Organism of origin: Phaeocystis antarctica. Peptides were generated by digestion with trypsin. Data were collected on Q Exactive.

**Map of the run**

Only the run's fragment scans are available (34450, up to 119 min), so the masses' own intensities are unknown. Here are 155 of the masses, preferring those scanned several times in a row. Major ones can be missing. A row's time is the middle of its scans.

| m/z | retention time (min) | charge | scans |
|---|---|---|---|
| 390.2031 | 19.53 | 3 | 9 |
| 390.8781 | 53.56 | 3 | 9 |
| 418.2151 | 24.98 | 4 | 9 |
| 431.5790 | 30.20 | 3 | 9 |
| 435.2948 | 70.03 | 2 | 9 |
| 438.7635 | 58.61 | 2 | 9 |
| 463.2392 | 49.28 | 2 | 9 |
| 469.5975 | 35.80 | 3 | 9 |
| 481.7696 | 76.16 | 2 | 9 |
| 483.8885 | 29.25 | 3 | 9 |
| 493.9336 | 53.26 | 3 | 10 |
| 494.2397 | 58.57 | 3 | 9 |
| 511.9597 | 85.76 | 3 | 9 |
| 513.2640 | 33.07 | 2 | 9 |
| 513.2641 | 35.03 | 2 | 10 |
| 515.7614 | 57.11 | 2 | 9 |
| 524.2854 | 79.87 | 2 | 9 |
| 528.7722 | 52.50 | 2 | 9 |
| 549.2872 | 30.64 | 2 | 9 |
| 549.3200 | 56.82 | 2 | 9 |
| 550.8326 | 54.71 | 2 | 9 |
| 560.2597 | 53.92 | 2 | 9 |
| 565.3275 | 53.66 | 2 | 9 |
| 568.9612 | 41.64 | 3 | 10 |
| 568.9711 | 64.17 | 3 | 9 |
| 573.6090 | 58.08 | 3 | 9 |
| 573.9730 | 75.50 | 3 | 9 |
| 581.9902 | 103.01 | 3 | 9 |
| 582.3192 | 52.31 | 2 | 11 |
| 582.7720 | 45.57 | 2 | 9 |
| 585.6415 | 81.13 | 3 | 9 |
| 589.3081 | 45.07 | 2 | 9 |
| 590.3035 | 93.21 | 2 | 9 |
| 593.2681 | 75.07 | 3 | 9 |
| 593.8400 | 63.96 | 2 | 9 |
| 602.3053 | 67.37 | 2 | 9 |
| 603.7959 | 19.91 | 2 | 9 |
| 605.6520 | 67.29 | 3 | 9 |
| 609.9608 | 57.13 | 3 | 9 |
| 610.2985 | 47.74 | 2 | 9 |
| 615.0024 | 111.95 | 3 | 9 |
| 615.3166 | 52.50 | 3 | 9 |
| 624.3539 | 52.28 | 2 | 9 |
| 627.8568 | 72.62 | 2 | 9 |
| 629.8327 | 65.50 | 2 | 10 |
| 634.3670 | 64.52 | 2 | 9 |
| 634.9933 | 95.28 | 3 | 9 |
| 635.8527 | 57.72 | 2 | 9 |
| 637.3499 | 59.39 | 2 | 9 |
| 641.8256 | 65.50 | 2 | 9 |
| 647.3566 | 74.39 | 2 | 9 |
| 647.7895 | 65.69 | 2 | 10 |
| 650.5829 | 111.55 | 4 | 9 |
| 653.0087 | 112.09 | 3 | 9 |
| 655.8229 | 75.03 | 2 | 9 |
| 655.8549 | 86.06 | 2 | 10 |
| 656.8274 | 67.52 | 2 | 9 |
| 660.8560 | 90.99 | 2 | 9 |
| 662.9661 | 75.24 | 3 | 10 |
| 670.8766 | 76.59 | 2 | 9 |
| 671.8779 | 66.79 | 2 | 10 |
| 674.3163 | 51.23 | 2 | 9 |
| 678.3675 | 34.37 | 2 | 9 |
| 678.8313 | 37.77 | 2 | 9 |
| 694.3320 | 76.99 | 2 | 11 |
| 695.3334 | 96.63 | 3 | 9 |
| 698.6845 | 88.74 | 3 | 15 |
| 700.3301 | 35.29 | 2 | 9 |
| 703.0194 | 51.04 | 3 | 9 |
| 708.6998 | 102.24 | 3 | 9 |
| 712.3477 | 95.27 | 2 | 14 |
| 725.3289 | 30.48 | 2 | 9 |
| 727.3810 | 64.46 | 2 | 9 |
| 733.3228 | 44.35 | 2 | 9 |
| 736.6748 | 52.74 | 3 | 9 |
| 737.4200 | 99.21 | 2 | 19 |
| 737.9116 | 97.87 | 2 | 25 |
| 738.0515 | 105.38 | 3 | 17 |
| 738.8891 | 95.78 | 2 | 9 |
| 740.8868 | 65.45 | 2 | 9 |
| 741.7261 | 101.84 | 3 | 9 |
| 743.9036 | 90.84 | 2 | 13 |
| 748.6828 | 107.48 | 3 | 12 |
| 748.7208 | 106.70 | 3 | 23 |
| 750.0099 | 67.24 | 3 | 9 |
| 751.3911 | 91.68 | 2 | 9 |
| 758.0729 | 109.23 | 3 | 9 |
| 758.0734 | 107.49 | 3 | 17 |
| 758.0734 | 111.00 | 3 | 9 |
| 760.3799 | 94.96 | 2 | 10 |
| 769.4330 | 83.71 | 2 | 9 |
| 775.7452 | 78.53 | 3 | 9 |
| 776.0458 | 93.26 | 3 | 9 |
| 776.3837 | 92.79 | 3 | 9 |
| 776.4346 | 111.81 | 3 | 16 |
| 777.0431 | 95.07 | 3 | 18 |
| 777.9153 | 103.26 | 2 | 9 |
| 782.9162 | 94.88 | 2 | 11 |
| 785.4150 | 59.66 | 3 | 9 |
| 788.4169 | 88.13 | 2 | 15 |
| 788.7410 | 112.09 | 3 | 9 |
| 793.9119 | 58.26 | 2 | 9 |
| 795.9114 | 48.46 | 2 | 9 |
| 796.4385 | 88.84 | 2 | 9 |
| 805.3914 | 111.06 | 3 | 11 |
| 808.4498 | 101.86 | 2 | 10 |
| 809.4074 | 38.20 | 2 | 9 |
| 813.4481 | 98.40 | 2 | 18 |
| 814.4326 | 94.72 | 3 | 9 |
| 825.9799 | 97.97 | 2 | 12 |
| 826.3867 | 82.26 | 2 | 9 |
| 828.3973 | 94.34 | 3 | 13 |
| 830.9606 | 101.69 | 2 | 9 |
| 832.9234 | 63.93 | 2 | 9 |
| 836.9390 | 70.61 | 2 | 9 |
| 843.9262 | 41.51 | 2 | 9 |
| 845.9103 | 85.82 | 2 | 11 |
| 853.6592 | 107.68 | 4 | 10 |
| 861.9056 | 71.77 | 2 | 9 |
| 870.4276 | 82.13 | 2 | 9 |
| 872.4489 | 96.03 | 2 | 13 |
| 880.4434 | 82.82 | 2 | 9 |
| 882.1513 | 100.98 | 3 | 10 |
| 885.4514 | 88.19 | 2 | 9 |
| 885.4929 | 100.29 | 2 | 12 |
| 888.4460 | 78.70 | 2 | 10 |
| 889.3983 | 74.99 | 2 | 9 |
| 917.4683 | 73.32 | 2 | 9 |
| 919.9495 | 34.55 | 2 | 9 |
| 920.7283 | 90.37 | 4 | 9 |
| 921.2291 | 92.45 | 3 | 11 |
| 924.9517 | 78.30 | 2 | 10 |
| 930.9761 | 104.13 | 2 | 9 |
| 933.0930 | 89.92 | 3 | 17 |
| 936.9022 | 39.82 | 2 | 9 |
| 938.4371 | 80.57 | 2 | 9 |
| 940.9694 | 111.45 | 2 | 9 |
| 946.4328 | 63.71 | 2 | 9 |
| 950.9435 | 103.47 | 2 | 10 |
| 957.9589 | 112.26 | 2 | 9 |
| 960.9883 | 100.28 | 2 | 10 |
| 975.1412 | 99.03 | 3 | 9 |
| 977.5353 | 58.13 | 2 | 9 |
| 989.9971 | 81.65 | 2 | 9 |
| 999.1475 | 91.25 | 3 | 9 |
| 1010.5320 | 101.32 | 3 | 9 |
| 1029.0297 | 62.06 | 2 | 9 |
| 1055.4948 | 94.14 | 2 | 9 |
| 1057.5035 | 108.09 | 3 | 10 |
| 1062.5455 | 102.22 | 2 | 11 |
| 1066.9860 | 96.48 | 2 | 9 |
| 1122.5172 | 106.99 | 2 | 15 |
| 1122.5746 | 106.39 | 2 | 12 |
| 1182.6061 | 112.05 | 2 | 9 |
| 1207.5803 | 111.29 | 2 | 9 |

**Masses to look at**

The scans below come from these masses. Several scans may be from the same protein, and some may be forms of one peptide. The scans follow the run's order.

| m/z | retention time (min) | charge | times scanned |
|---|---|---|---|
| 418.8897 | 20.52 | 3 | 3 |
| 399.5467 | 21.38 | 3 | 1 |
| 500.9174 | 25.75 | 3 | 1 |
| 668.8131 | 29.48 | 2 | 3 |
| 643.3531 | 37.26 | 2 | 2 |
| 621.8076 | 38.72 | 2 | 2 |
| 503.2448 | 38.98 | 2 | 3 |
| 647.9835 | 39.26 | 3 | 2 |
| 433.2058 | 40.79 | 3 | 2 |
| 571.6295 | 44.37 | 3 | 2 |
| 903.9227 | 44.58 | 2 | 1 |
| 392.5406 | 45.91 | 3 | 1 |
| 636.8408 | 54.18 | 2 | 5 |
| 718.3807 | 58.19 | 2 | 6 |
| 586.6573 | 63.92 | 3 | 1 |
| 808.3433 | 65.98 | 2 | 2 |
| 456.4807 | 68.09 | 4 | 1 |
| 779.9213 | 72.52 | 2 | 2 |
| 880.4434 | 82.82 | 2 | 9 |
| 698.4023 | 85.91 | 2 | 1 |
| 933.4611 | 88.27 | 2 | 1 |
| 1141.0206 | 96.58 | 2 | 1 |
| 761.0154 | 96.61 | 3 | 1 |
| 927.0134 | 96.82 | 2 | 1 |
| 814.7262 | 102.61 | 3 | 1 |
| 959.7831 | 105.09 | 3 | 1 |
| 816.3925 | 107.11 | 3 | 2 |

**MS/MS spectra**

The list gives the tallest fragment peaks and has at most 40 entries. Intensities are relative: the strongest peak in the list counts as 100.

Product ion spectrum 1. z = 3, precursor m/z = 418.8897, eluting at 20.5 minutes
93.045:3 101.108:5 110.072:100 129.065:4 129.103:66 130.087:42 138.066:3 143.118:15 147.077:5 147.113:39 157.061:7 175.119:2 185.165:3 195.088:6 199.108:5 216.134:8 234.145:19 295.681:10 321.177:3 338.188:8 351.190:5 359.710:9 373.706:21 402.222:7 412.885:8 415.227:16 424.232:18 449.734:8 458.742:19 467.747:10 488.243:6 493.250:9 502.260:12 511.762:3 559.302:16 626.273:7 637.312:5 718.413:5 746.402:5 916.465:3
Ions assigned:
147.113: y1
234.145: y2
321.177: y3
637.312: y7
559.302: y12^2
195.088: b2
351.190: b3
338.188: b7^2
746.402: b8
373.706: b8^2
424.232: b9^2
467.747: b10^2
129.103: y1-H2O
130.087: y1-NH3
216.134: y2-H2O
415.227: b9-H2O^2
458.742: b10-H2O^2
502.260: b11-H2O^2
718.413: a8
412.885: prec-H2O^3
129.065: int GA
101.108: imm. K
110.072: imm. H
What it could be:
* HGRPGIGATSSSK (99%)
From: 40S ribosomal protein S15 (PANT1444_LOCUS14002, A0A7S0HRP4)

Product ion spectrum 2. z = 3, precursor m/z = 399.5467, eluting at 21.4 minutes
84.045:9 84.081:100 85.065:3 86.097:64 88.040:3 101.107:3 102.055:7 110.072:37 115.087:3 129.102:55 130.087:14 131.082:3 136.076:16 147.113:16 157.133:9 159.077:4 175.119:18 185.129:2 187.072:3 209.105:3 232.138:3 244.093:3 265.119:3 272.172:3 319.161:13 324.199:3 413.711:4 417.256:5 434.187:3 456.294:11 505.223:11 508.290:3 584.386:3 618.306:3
Ions assigned:
147.113: y1
319.161: y3
434.187: y4
505.223: y5
618.306: y6
413.711: y8^2
508.290: b4
129.102: y1-H2O
130.087: y1-NH3
101.107: a1
244.093: int ADG
84.045: imm. E-H2O
84.081: imm. K-NH3
86.097: imm. L/I
88.040: imm. D
102.055: imm. E
110.072: imm. H
What it could be:
* KLEHAIADGDK (99%)
From: Ketosynthase family 3 (KS3) domain-containing protein (PANT1444_LOCUS3991, A0A7S0E519)

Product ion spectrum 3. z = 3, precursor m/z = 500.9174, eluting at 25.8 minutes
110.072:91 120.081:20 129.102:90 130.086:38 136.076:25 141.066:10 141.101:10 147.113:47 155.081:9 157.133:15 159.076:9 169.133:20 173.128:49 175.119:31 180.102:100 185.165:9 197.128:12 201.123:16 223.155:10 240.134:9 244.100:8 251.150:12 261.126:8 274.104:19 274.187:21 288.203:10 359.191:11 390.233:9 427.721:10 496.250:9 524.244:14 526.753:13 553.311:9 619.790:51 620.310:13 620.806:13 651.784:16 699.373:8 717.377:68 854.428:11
Ions assigned: none made
What it could be: not identified

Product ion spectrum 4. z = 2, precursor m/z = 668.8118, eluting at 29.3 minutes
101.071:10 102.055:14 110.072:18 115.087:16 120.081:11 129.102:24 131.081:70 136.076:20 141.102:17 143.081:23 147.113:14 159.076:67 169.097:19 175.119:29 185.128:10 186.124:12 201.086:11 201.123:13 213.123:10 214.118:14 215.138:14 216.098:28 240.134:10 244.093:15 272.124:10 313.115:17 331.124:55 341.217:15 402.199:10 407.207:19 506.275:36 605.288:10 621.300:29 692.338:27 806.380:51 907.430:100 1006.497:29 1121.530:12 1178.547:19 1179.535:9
Ions assigned:
175.119: y1
407.207: y3
506.275: y4
621.300: y5
692.338: y6
806.380: y7
907.430: y8
1006.497: y9
1121.530: y10
1178.547: y11
159.076: b2
216.098: b3
331.124: b4
313.115: b4-H2O
131.081: a2
201.123: int VT
244.093: int AGD
272.124: int GDV
What it could be:
* SAGDVTNADVMTR (99%)
From: RRM domain-containing protein (PANT1444_LOCUS2949, A0A7S0H8S0)

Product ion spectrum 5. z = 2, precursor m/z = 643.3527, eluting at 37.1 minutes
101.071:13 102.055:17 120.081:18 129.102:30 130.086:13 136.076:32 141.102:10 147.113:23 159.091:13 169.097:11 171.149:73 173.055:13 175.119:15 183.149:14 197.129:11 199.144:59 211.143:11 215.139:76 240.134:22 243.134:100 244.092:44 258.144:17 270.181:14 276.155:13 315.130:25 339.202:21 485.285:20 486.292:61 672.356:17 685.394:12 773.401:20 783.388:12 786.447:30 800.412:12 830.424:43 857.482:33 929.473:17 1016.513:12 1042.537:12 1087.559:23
Ions assigned:
147.113: y1
773.401: y7
830.424: y8
1087.559: y11
199.144: b2
270.181: b3
129.102: y1-H2O
130.086: y1-NH3
339.202: b4-H2O
171.149: a2
240.134: int VAS-H2O
258.144: int VAS
102.055: imm. E
What it could be:
* VVASVGPTDAELK (85%)
From: Ketosynthase family 3 (KS3) domain-containing protein (PANT1444_LOCUS3991, A0A7S0E519)

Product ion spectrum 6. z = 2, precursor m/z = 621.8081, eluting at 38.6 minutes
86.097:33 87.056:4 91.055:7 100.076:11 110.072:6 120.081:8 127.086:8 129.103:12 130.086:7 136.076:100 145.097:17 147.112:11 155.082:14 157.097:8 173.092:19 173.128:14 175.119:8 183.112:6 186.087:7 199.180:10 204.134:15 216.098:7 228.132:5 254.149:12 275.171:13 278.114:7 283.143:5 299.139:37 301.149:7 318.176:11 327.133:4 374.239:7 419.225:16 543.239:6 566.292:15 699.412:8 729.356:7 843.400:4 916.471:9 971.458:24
Ions assigned:
147.112: y1
204.134: y2
275.171: y3
374.239: y4
916.471: y9
327.133: b2
129.103: y1-H2O
130.086: y1-NH3
299.139: a2
228.132: int VAG
87.056: imm. N
136.076: imm. Y
What it could be:
* YYNAEEVVAGK (90%)
From: Xylose isomerase (PANT1444_LOCUS14238, A0A7S0HNJ9)

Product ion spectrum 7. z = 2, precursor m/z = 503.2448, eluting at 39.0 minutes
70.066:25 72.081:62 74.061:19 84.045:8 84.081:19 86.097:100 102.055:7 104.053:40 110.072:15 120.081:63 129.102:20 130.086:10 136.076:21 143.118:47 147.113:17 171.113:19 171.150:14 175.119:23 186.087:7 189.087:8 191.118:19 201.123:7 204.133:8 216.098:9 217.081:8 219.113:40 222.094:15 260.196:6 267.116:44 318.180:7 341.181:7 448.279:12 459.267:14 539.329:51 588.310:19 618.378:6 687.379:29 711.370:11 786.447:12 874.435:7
Ions assigned:
175.119: y1
539.329: y5
711.370: y7
874.435: y8
267.116: a2
70.066: imm. P
86.097: imm. L/I
104.053: imm. M
136.076: imm. Y
What it could be:
* MYGDPLGPR (95%)
From: Translocon-associated protein subunit alpha (PANT1444_LOCUS7223, A0A7S0EDI2)

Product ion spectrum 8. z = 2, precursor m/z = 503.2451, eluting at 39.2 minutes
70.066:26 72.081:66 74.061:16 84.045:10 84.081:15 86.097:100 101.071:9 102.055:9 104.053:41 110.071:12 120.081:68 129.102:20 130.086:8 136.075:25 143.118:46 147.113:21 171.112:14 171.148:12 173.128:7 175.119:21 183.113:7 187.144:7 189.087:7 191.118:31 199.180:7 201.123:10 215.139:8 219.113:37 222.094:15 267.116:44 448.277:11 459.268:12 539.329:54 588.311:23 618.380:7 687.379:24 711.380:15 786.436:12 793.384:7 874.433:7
Same precursor as scan 7 and at about the same time. Shared peaks include that scan's y1, y5, y7 and y8.
Ions assigned:
175.119: y1
539.329: y5
711.380: y7
874.433: y8
267.116: a2
70.066: imm. P
86.097: imm. L/I
104.053: imm. M
136.075: imm. Y
What it could be:
* MYGDPLGPR (98%)
From: Translocon-associated protein subunit alpha (PANT1444_LOCUS7223, A0A7S0EDI2)

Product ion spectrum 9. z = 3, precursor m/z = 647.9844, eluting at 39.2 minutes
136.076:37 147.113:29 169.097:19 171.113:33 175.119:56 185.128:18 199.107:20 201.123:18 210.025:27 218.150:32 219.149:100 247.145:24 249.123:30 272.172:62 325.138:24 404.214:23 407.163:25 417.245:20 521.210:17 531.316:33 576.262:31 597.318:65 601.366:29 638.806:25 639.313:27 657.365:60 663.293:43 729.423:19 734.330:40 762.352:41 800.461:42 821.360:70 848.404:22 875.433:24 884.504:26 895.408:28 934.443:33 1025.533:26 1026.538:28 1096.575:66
Ions assigned:
147.113: y1
218.150: y2
404.214: y4
576.262: y6
663.293: y7
734.330: y8
821.360: y9
934.443: y10
848.404: y17^2
247.145: b2
895.408: b8
201.123: y2-NH3
762.352: y15-H2O^2
219.149: a2
521.210: int PGHDN
What it could be:
* FVPGHDNQLLSASGDGEAK (99%)
From: Guanine nucleotide-binding protein subunit beta-like protein (PANT1444_LOCUS14455, A0A7S0EXB7)

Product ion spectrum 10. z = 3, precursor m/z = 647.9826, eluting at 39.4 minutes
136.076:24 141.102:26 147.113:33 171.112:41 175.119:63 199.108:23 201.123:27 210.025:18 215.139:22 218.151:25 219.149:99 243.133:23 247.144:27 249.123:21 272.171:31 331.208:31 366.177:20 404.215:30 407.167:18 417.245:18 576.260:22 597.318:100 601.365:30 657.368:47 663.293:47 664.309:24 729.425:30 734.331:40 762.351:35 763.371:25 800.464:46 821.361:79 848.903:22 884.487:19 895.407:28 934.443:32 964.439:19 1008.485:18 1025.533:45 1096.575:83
The same precursor as scan 9 and at about the same time. The peaks in common include scan 9's y1, y2, y4, y6, y7, y8, y9 and y10.
Ions assigned:
147.113: y1
218.151: y2
404.215: y4
576.260: y6
663.293: y7
734.331: y8
821.361: y9
934.443: y10
247.144: b2
895.407: b8
1008.485: b9
201.123: y2-NH3
762.351: y15-H2O^2
219.149: a2
407.167: int PGHD
What it could be:
* FVPGHDNQLLSASGDGEAK (99%)
From: Guanine nucleotide-binding protein subunit beta-like protein (PANT1444_LOCUS14455, A0A7S0EXB7)

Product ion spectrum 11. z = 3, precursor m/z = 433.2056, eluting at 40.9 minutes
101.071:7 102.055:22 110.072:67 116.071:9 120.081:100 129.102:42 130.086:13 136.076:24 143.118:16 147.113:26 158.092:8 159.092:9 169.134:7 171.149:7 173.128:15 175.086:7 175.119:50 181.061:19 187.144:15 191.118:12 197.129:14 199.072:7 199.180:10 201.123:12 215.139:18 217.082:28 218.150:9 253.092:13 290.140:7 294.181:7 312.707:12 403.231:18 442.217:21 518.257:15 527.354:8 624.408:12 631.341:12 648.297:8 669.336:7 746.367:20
Ions assigned:
175.119: y1
403.231: y3
518.257: y4
631.341: y5
746.367: y6
442.217: y7^2
158.092: y1-NH3
217.082: a2
102.055: imm. E
110.072: imm. H
What it could be:
* DEGLHDIDIDR (99%)
From: Translocon-associated protein subunit alpha (PANT1444_LOCUS7223, A0A7S0EDI2)

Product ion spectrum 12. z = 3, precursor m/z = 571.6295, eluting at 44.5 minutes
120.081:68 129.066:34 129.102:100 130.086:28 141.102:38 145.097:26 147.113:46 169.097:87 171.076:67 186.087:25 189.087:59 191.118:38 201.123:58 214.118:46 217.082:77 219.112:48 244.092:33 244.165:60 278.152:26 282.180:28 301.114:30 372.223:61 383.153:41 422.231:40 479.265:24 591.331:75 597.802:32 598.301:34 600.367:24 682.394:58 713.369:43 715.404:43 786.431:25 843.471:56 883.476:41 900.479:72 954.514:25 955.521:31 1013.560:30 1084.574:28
Ions assigned:
147.113: y1
244.165: y2
600.367: y5
715.404: y6
786.431: y7
900.479: y8
1013.560: y9
591.331: y11^2
217.082: b2
129.102: y1-H2O
130.086: y1-NH3
189.087: a2
282.180: int PAL
301.114: int NAD
What it could be:
* TDLSDPALNADLDKPK (99%)
From: Translocon-associated protein subunit alpha (PANT1444_LOCUS7223, A0A7S0EDI2)

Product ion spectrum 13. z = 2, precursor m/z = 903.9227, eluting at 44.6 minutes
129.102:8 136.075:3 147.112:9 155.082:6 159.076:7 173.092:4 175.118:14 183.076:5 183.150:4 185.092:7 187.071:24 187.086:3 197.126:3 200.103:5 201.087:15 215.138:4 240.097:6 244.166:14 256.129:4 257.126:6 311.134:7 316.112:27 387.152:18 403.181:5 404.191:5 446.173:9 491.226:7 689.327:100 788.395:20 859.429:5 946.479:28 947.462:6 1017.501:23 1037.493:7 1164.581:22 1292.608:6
Ions assigned:
147.112: y1
244.166: y2
404.191: y3
491.226: y4
689.327: y6
788.395: y7
859.429: y8
946.479: y9
1017.501: y10
1164.581: y11
1292.608: y12
187.071: b2
316.112: b3
387.152: b4
129.102: y1-H2O
159.076: a2
173.092: int AE-CO
183.076: int AE-H2O
197.126: int VP
200.103: int AQ
201.087: int AE
257.126: int QQ
446.173: int PTSC(cam)
What it could be:
* DAEAQQFASAVPTSC(cam)PK (99%)
From: WH1 domain-containing protein (PANT1444_LOCUS14501, A0A7S0EYA6)

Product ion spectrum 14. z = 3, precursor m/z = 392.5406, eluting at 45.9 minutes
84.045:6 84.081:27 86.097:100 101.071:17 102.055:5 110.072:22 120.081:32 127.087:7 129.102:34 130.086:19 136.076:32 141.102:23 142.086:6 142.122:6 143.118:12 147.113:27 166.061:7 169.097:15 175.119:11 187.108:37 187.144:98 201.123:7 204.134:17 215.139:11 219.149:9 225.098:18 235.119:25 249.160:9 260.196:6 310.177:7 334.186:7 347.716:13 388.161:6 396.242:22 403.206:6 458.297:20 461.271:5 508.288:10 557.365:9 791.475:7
Ions assigned:
147.113: y1
204.134: y2
461.271: y5
129.102: y1-H2O
130.086: y1-NH3
187.108: a2
388.161: int SHY
84.081: imm. K-NH3
86.097: imm. L/I
110.072: imm. H
136.076: imm. Y
What it could be:
* DVSHYIGSIGK (90%)
From: Adenosine kinase (PANT1444_LOCUS18056, A0A7S0HYE6)

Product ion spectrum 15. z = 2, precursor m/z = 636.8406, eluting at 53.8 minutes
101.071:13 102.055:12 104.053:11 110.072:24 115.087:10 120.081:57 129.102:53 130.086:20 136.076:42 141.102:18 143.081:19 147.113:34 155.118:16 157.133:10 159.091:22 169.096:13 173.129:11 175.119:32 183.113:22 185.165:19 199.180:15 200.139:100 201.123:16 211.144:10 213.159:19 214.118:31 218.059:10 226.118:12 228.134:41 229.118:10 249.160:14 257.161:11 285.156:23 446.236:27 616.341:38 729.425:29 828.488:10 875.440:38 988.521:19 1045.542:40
Ions assigned:
147.113: y1
446.236: y5
616.341: y7
729.425: y8
828.488: y9
988.521: y10
1045.542: y11
228.134: b2
285.156: b3
129.102: y1-H2O
130.086: y1-NH3
200.139: a2
257.161: a3
185.165: int VL-CO
213.159: int VL
218.059: int GC(cam)
101.071: imm. Q
What it could be:
* NIGC(cam)VLGIGGGQK (99%)
From: Ketosynthase family 3 (KS3) domain-containing protein (PANT1444_LOCUS3991, A0A7S0E519)

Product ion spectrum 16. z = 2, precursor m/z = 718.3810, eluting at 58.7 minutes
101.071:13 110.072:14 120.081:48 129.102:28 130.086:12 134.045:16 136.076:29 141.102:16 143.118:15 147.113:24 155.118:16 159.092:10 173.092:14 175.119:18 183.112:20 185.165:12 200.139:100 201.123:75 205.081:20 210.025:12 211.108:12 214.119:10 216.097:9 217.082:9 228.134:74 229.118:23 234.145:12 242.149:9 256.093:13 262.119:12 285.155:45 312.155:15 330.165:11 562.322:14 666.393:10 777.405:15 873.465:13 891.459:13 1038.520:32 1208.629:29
Ions assigned:
147.113: y1
234.145: y2
562.322: y6
777.405: y8
891.459: y9
1038.520: y10
1208.629: y12
228.134: b2
285.155: b3
129.102: y1-H2O
130.086: y1-NH3
211.108: b2-NH3
200.139: a2
183.112: int LS-H2O
201.123: int LS
216.097: int SQ
262.119: int FN
101.071: imm. Q
120.081: imm. F
What it could be:
* NIGIFNSQGSALSK (99%)
From: Malate dehydrogenase (PANT1444_LOCUS6651, A0A7S0EDJ7)

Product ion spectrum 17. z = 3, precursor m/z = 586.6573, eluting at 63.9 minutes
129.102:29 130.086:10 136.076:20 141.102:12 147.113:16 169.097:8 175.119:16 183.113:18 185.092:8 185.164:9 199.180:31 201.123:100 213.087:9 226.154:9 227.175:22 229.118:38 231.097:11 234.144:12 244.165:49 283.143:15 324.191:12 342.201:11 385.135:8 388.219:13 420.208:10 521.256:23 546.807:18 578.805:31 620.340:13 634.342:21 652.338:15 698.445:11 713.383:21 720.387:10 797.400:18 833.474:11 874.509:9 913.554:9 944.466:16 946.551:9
Ions assigned: none made
What it could be: no reliable match

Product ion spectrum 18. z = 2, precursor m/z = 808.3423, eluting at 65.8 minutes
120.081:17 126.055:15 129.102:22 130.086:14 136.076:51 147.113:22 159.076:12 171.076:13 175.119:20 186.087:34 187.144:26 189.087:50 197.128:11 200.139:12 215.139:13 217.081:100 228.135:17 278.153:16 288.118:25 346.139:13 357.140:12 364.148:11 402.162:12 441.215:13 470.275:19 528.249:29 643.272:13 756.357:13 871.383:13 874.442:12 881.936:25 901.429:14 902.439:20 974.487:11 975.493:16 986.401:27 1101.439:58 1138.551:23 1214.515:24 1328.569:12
Ions assigned:
147.113: y1
278.153: y2
441.215: y3
528.249: y4
643.272: y5
756.357: y6
871.383: y7
986.401: y8
1101.439: y9
1214.515: y10
1328.569: y11
217.081: b2
288.118: b3
402.162: b4
129.102: y1-H2O
130.086: y1-NH3
189.087: a2
186.087: int AN
200.139: int NL-CO
228.135: int NL
136.076: imm. Y
What it could be:
* SEANLDDDLDSYMK (99%)
From: RRM domain-containing protein (PANT1444_LOCUS2949, A0A7S0H8S0)

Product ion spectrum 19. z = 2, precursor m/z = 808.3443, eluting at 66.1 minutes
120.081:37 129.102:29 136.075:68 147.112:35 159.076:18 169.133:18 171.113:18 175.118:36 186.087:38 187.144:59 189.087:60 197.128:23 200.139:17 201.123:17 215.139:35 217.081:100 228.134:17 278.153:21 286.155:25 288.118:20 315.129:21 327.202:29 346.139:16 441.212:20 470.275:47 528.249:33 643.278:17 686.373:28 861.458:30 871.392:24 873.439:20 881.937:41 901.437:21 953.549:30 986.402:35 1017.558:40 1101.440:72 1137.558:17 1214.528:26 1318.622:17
Same precursor as scan 18 and at about the same time. Shared peaks include scan 18's y2, y3, y4, y5, y7, y8, y9 and y10.
Ions assigned:
147.112: y1
278.153: y2
441.212: y3
528.249: y4
643.278: y5
871.392: y7
986.402: y8
1101.440: y9
1214.528: y10
217.081: b2
288.118: b3
129.102: y1-H2O
189.087: a2
186.087: int AN
200.139: int NL-CO
228.134: int NL
315.129: int EAN
136.075: imm. Y
What it could be:
* SEANLDDDLDSYMK (99%)
From: RRM domain-containing protein (PANT1444_LOCUS2949, A0A7S0H8S0)

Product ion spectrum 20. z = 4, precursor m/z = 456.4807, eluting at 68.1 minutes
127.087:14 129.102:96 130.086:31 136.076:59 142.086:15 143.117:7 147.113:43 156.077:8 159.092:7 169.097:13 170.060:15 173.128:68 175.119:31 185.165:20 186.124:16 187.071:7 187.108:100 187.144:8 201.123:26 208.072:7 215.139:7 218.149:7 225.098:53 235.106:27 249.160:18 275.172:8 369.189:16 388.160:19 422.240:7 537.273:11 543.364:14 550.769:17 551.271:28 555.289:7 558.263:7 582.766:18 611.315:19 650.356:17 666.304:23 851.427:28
Ions assigned:
147.113: y1
218.149: y2
275.172: y3
422.240: y4
666.304: y6
851.427: y8
129.102: y1-H2O
130.086: y1-NH3
201.123: y2-NH3
187.108: a2
388.160: int SHY
136.076: imm. Y
What it could be:
* DVSHYIGSIGKDEFGAK (90%)
From: Adenosine kinase (PANT1444_LOCUS18056, A0A7S0HYE6)

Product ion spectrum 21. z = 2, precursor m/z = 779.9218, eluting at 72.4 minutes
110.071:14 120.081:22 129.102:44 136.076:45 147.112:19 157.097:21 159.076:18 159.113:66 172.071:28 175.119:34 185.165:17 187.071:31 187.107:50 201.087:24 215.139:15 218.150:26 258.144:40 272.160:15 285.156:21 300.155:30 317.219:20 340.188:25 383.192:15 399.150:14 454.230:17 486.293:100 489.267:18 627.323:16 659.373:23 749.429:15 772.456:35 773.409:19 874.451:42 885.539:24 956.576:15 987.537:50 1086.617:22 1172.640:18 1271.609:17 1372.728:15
Ions assigned:
147.112: y1
218.150: y2
317.219: y3
659.373: y6
772.456: y7
885.539: y8
956.576: y9
1172.640: y11
1372.728: y13
187.107: b2
258.144: b3
129.102: y1-H2O
159.113: a2
300.155: int VAE
What it could be:
* SVAETDAILDQVVAK (99%)
From: Xylose isomerase (PANT1444_LOCUS14238, A0A7S0HNJ9)

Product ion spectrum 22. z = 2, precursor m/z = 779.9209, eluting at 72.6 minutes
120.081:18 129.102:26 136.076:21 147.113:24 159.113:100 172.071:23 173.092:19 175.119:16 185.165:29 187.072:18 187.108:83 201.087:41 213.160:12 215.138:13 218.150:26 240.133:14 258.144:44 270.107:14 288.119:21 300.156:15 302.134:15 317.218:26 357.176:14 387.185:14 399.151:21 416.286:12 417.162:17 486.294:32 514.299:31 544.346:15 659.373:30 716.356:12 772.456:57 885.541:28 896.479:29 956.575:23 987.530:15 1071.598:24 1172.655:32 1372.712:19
The same precursor as scan 21 and at about the same time. Recurring here: that scan's y1, y2, y3, y6, y7, y8, y9 and y11.
Ions assigned:
147.113: y1
218.150: y2
317.218: y3
416.286: y4
544.346: y5
659.373: y6
772.456: y7
885.541: y8
956.575: y9
1071.598: y10
1172.655: y11
187.108: b2
258.144: b3
387.185: b4
129.102: y1-H2O
240.133: b3-H2O
159.113: a2
173.092: int AE-CO
187.072: int DA
201.087: int AE
270.107: int TDA-H2O
288.119: int TDA
300.156: int VAE
302.134: int AET
357.176: int LDQ
417.162: int AETD
What it could be:
* SVAETDAILDQVVAK (99%)
From: Xylose isomerase (PANT1444_LOCUS14238, A0A7S0HNJ9)

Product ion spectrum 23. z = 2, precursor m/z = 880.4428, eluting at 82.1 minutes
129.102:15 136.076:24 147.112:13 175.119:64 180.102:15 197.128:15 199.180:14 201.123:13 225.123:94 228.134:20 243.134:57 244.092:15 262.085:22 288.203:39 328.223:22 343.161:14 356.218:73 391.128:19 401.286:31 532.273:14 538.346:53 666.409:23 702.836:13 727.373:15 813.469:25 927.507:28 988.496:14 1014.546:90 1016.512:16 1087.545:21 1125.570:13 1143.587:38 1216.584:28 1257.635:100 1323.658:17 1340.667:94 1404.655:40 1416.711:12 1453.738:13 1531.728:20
Ions assigned:
175.119: y1
532.273: y4
1016.512: y8
1087.545: y9
1216.584: y10
1416.711: y12
1531.728: y13
228.134: b2
343.161: b3
What it could be:
* VQDSIEAANLWELDR as its M+1 isotope (98%)
From: ABC transporter domain-containing protein (PANT1444_LOCUS7883, A0A7S0EGL6)

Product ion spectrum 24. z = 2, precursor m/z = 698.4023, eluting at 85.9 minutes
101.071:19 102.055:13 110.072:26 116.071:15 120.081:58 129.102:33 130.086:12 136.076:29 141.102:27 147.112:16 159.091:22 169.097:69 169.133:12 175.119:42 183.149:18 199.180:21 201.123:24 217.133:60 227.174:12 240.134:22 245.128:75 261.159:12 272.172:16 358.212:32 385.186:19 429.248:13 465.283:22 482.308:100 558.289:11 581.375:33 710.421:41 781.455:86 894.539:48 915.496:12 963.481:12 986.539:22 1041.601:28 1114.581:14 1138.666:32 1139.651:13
Ions assigned:
175.119: y1
482.308: y4
581.375: y5
710.421: y6
781.455: y7
894.539: y8
1041.601: y9
1138.666: y10
465.283: y4-NH3
169.097: b2-H2O
240.134: b3-H2O
217.133: int PF-CO
245.128: int PF
261.159: int FL
358.212: int PFL
429.248: int APFL
558.289: int PFLAE
102.055: imm. E
120.081: imm. F
What it could be:
* VSAPFLAEVPPLR (99%)
From: Adenosine kinase (PANT1444_LOCUS18056, A0A7S0HYE6)

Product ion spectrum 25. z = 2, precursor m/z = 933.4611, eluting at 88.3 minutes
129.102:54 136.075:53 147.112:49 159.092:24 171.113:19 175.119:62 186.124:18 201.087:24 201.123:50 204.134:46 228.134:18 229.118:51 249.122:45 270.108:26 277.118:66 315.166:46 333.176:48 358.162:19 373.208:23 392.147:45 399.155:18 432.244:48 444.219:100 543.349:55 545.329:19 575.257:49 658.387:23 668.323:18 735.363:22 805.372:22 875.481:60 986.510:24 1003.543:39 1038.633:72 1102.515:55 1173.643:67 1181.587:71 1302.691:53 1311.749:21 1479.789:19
Ions assigned:
147.112: y1
204.134: y2
333.176: y3
432.244: y4
545.329: y5
875.481: y9
1003.543: y10
1173.643: y12
1302.691: y13
277.118: b2
392.147: b3
129.102: y1-H2O
186.124: y2-H2O
315.166: y3-H2O
986.510: y10-NH3
249.122: a2
What it could be:
* FEDTAEAVQSATALVEGK (99%)
From: Nop domain-containing protein (PANT1444_LOCUS20872, A0A7S0NG10)

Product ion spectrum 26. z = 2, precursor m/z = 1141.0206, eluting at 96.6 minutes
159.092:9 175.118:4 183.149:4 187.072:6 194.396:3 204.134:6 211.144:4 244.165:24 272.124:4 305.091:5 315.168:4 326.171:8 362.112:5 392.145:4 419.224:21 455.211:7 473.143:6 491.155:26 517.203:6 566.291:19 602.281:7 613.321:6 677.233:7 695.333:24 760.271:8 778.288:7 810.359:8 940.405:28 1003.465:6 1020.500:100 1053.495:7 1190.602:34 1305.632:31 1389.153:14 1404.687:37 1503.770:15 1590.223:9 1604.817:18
Ions assigned:
204.134: y2
419.224: y4
566.291: y5
695.333: y6
810.359: y7
1020.500: y9
1190.602: y11
1305.632: y12
1404.687: y13
1503.770: y14
1604.817: y15
305.091: b3
362.112: b4
491.155: b5
677.233: b6
778.288: b7
315.168: y3-NH3
1003.465: y9-NH3
473.143: b5-H2O
760.271: b7-H2O
183.149: int LP-CO
187.072: int GE
211.144: int LP
272.124: int VDG
326.171: int PID
392.145: int DEF
455.211: int PIDE
602.281: int PIDEF
159.092: imm. W
What it could be:
* C(cam)SGGEWTVVDGLPIDEFSQGK (90%)
From: Malate dehydrogenase (PANT1444_LOCUS6651, A0A7S0EDJ7)

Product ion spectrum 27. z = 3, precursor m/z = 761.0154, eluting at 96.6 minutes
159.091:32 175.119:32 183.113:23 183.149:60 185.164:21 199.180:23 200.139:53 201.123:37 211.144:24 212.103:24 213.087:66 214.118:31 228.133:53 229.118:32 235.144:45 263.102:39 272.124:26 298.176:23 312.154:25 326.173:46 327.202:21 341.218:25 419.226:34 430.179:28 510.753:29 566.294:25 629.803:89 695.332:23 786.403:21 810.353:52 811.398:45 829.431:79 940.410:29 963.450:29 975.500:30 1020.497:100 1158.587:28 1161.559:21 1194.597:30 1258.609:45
The same neutral mass as scan 26, in a different charge state and at about the same time. Recurring here: that scan's y4, y5, y6, y7 and y9.
Ions assigned:
419.226: y4
566.294: y5
695.332: y6
810.353: y7
1020.497: y9
510.753: y9^2
159.091: imm. W
What it could be:
* C(cam)SGGEWTVVDGLPIDEFSQGK (90%)
From: Malate dehydrogenase (PANT1444_LOCUS6651, A0A7S0EDJ7)

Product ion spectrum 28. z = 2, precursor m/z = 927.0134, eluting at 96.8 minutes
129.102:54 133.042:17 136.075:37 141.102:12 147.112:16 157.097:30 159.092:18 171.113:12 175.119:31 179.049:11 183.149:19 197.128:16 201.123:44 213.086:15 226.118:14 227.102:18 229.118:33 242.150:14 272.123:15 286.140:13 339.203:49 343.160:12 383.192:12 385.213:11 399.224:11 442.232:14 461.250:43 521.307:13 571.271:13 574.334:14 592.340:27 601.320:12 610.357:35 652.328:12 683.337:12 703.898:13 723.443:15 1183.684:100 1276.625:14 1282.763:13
Ions assigned:
147.112: y1
461.250: y3
574.334: y4
1183.684: y10
592.340: y10^2
286.140: b3
343.160: b4
442.232: b5
571.271: b6
129.102: y1-H2O
652.328: b7-H2O
339.203: int PLQ
399.224: int LGVE
610.357: int PLQTVA
159.092: imm. W
What it could be:
* GDLGVEVPLQTVAIWQK (99%)
From: Pyruvate kinase (PANT1444_LOCUS19988, A0A7S0I343)

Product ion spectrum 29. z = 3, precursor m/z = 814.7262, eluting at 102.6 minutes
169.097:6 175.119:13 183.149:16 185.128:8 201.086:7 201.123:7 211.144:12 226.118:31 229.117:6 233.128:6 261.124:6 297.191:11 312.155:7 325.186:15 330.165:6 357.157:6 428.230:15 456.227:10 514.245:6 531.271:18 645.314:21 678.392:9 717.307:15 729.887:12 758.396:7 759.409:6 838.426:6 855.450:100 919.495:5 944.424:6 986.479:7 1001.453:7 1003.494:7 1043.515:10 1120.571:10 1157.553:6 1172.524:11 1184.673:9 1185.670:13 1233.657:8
Ions assigned:
175.119: y1
531.271: y4
645.314: y5
758.396: y6
855.450: y7
428.230: y7^2
1043.515: y9
1157.553: y10
226.118: b3
325.186: b4
456.227: b5
944.424: b9
1172.524: b11
514.245: y4-NH3
838.426: y7-NH3
297.191: a4
169.097: int PA
183.149: int PI-CO
201.123: int LD-CO
211.144: int PI
229.117: int LD
357.157: int PQM
717.307: int PEDFLD
What it could be:
* GPAVMPEDFLDINGMPINPQMR (99%)
From: Vacuolar proton pump subunit B (PANT1444_LOCUS3517, A0A7S0E5A3)

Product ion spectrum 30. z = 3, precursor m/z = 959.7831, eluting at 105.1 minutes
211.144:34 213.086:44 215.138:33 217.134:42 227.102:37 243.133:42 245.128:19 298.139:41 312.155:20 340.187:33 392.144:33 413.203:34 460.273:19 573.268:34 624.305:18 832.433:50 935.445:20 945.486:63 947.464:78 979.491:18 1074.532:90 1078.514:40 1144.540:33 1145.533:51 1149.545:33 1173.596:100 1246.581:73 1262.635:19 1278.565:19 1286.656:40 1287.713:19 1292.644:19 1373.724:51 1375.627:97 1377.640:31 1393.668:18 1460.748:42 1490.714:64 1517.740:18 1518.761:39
Ions assigned:
832.433: y8
1078.514: y10
1149.545: y11
1278.565: y12
1375.627: y13
392.144: b3
947.464: b8
1145.533: b10-H2O
298.139: int PEA
340.187: int EPL
What it could be:
* FDEISNQLSEPLEPEAMDAAMAELAR (90%)
From: ABC transporter domain-containing protein (PANT1444_LOCUS7883, A0A7S0EGL6)
Likely also present: GLETGSSLVEEDQLELAK/2 at m/z 959.49, with y4 460.273, y8 945.486, y9 1074.532, y10 1173.596, y13 1460.748

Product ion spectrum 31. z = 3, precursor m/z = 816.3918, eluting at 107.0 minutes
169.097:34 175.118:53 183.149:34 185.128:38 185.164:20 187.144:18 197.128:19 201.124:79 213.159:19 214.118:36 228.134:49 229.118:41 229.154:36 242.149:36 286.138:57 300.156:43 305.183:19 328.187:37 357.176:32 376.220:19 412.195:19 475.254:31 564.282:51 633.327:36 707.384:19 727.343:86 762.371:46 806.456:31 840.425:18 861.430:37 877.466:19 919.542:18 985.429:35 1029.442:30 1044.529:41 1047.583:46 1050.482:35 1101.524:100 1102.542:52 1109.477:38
Ions assigned:
305.183: y3
376.220: y4
564.282: y6
727.343: y7
840.425: y8
1044.529: y10
1101.524: y11
300.156: b3
1029.442: b11
214.118: int VGG
328.187: int DLV
What it could be:
* ADLVDTNGAGDAFVGGFLYGMATGK (90%)
From: Adenosine kinase (PANT1444_LOCUS18056, A0A7S0HYE6)

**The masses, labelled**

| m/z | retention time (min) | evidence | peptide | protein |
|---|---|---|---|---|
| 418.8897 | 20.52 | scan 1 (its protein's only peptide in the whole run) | HGRPGIGATSSSK | 40S ribosomal protein S15 (A0A7S0HRP4) (rests on one peptide) |
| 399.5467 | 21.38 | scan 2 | KLEHAIADGDK | Ketosynthase family 3 (KS3) domain-containing protein (A0A7S0E519) |
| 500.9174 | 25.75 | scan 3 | unassigned | - |
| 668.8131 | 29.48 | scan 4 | SAGDVTNADVMTR | RRM domain-containing protein (A0A7S0H8S0) |
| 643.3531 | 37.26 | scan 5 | VVASVGPTDAELK | Ketosynthase family 3 (KS3) domain-containing protein (A0A7S0E519) |
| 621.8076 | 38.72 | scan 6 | YYNAEEVVAGK | Xylose isomerase (A0A7S0HNJ9) |
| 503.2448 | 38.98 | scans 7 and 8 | MYGDPLGPR | Translocon-associated protein subunit alpha (A0A7S0EDI2) |
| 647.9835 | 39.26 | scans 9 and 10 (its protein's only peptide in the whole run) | FVPGHDNQLLSASGDGEAK | Guanine nucleotide-binding protein subunit beta-like protein (A0A7S0EXB7) (rests on one peptide) |
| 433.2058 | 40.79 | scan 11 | DEGLHDIDIDR | Translocon-associated protein subunit alpha (A0A7S0EDI2) |
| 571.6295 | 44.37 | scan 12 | TDLSDPALNADLDKPK | Translocon-associated protein subunit alpha (A0A7S0EDI2) |
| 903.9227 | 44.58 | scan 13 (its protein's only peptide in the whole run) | DAEAQQFASAVPTSC(cam)PK | WH1 domain-containing protein (A0A7S0EYA6) (rests on one peptide) |
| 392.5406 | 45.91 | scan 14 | DVSHYIGSIGK | Adenosine kinase (A0A7S0HYE6) |
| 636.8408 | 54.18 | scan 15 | NIGC(cam)VLGIGGGQK | Ketosynthase family 3 (KS3) domain-containing protein (A0A7S0E519) |
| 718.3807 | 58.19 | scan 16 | NIGIFNSQGSALSK | Malate dehydrogenase (A0A7S0EDJ7) |
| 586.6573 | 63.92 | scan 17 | unassigned | - |
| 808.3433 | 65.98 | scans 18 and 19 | SEANLDDDLDSYMK | RRM domain-containing protein (A0A7S0H8S0) |
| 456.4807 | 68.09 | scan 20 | DVSHYIGSIGKDEFGAK | Adenosine kinase (A0A7S0HYE6) |
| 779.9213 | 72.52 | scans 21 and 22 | SVAETDAILDQVVAK | Xylose isomerase (A0A7S0HNJ9) |
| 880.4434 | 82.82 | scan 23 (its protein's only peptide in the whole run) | VQDSIEAANLWELDR as its M+1 isotope | ABC transporter domain-containing protein (A0A7S0EGL6) (rests on one peptide) |
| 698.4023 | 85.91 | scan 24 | VSAPFLAEVPPLR | Adenosine kinase (A0A7S0HYE6) |
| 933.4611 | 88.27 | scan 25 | FEDTAEAVQSATALVEGK | Nop domain-containing protein (A0A7S0NG10) |
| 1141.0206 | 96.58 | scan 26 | C(cam)SGGEWTVVDGLPIDEFSQGK | Malate dehydrogenase (A0A7S0EDJ7) |
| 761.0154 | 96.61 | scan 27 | C(cam)SGGEWTVVDGLPIDEFSQGK | Malate dehydrogenase (A0A7S0EDJ7) |
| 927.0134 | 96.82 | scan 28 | GDLGVEVPLQTVAIWQK | Pyruvate kinase (A0A7S0I343) |
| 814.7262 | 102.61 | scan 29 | GPAVMPEDFLDINGMPINPQMR | Vacuolar proton pump subunit B (A0A7S0E5A3) |
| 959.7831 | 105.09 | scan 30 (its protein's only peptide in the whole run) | FDEISNQLSEPLEPEAMDAAMAELAR | ABC transporter domain-containing protein (A0A7S0EGL6) (rests on one peptide) |
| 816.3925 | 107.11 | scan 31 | ADLVDTNGAGDAFVGGFLYGMATGK | Adenosine kinase (A0A7S0HYE6) |

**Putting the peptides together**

- Scans 2, 5 and 15: 3 peptides of Ketosynthase family 3 (KS3) domain-containing protein (PANT1444_LOCUS3991, A0A7S0E519). These scans cover residues 186-198, 348-358 and 1074-1086 of its 1156 residues.
- Scans 4, 18 and 19: 2 peptides of RRM domain-containing protein (PANT1444_LOCUS2949, A0A7S0H8S0). These scans cover residues 38-50 and 143-156 of its 174 residues.
- Scans 6, 21 and 22: 2 peptides of Xylose isomerase (PANT1444_LOCUS14238, A0A7S0HNJ9). These scans cover residues 52-62 and 137-151 of its 270 residues.
- Scans 7, 8, 11 and 12: 3 peptides of Translocon-associated protein subunit alpha (PANT1444_LOCUS7223, A0A7S0EDI2). These scans cover residues 21-47 and 114-122 of its 244 residues.
- Scans 14, 20, 24 and 31: 4 peptides of Adenosine kinase (PANT1444_LOCUS18056, A0A7S0HYE6). These scans cover residues 58-74, 175-187 and 274-298 of its 332 residues.
- Scans 16, 26 and 27: 2 peptides of Malate dehydrogenase (PANT1444_LOCUS6651, A0A7S0EDJ7). These scans cover residues 113-126 and 295-315 of its 334 residues.
- Scans 23 and 30: 2 peptides of ABC transporter domain-containing protein (PANT1444_LOCUS7883, A0A7S0EGL6). These scans cover residues 185-225 of its 640 residues.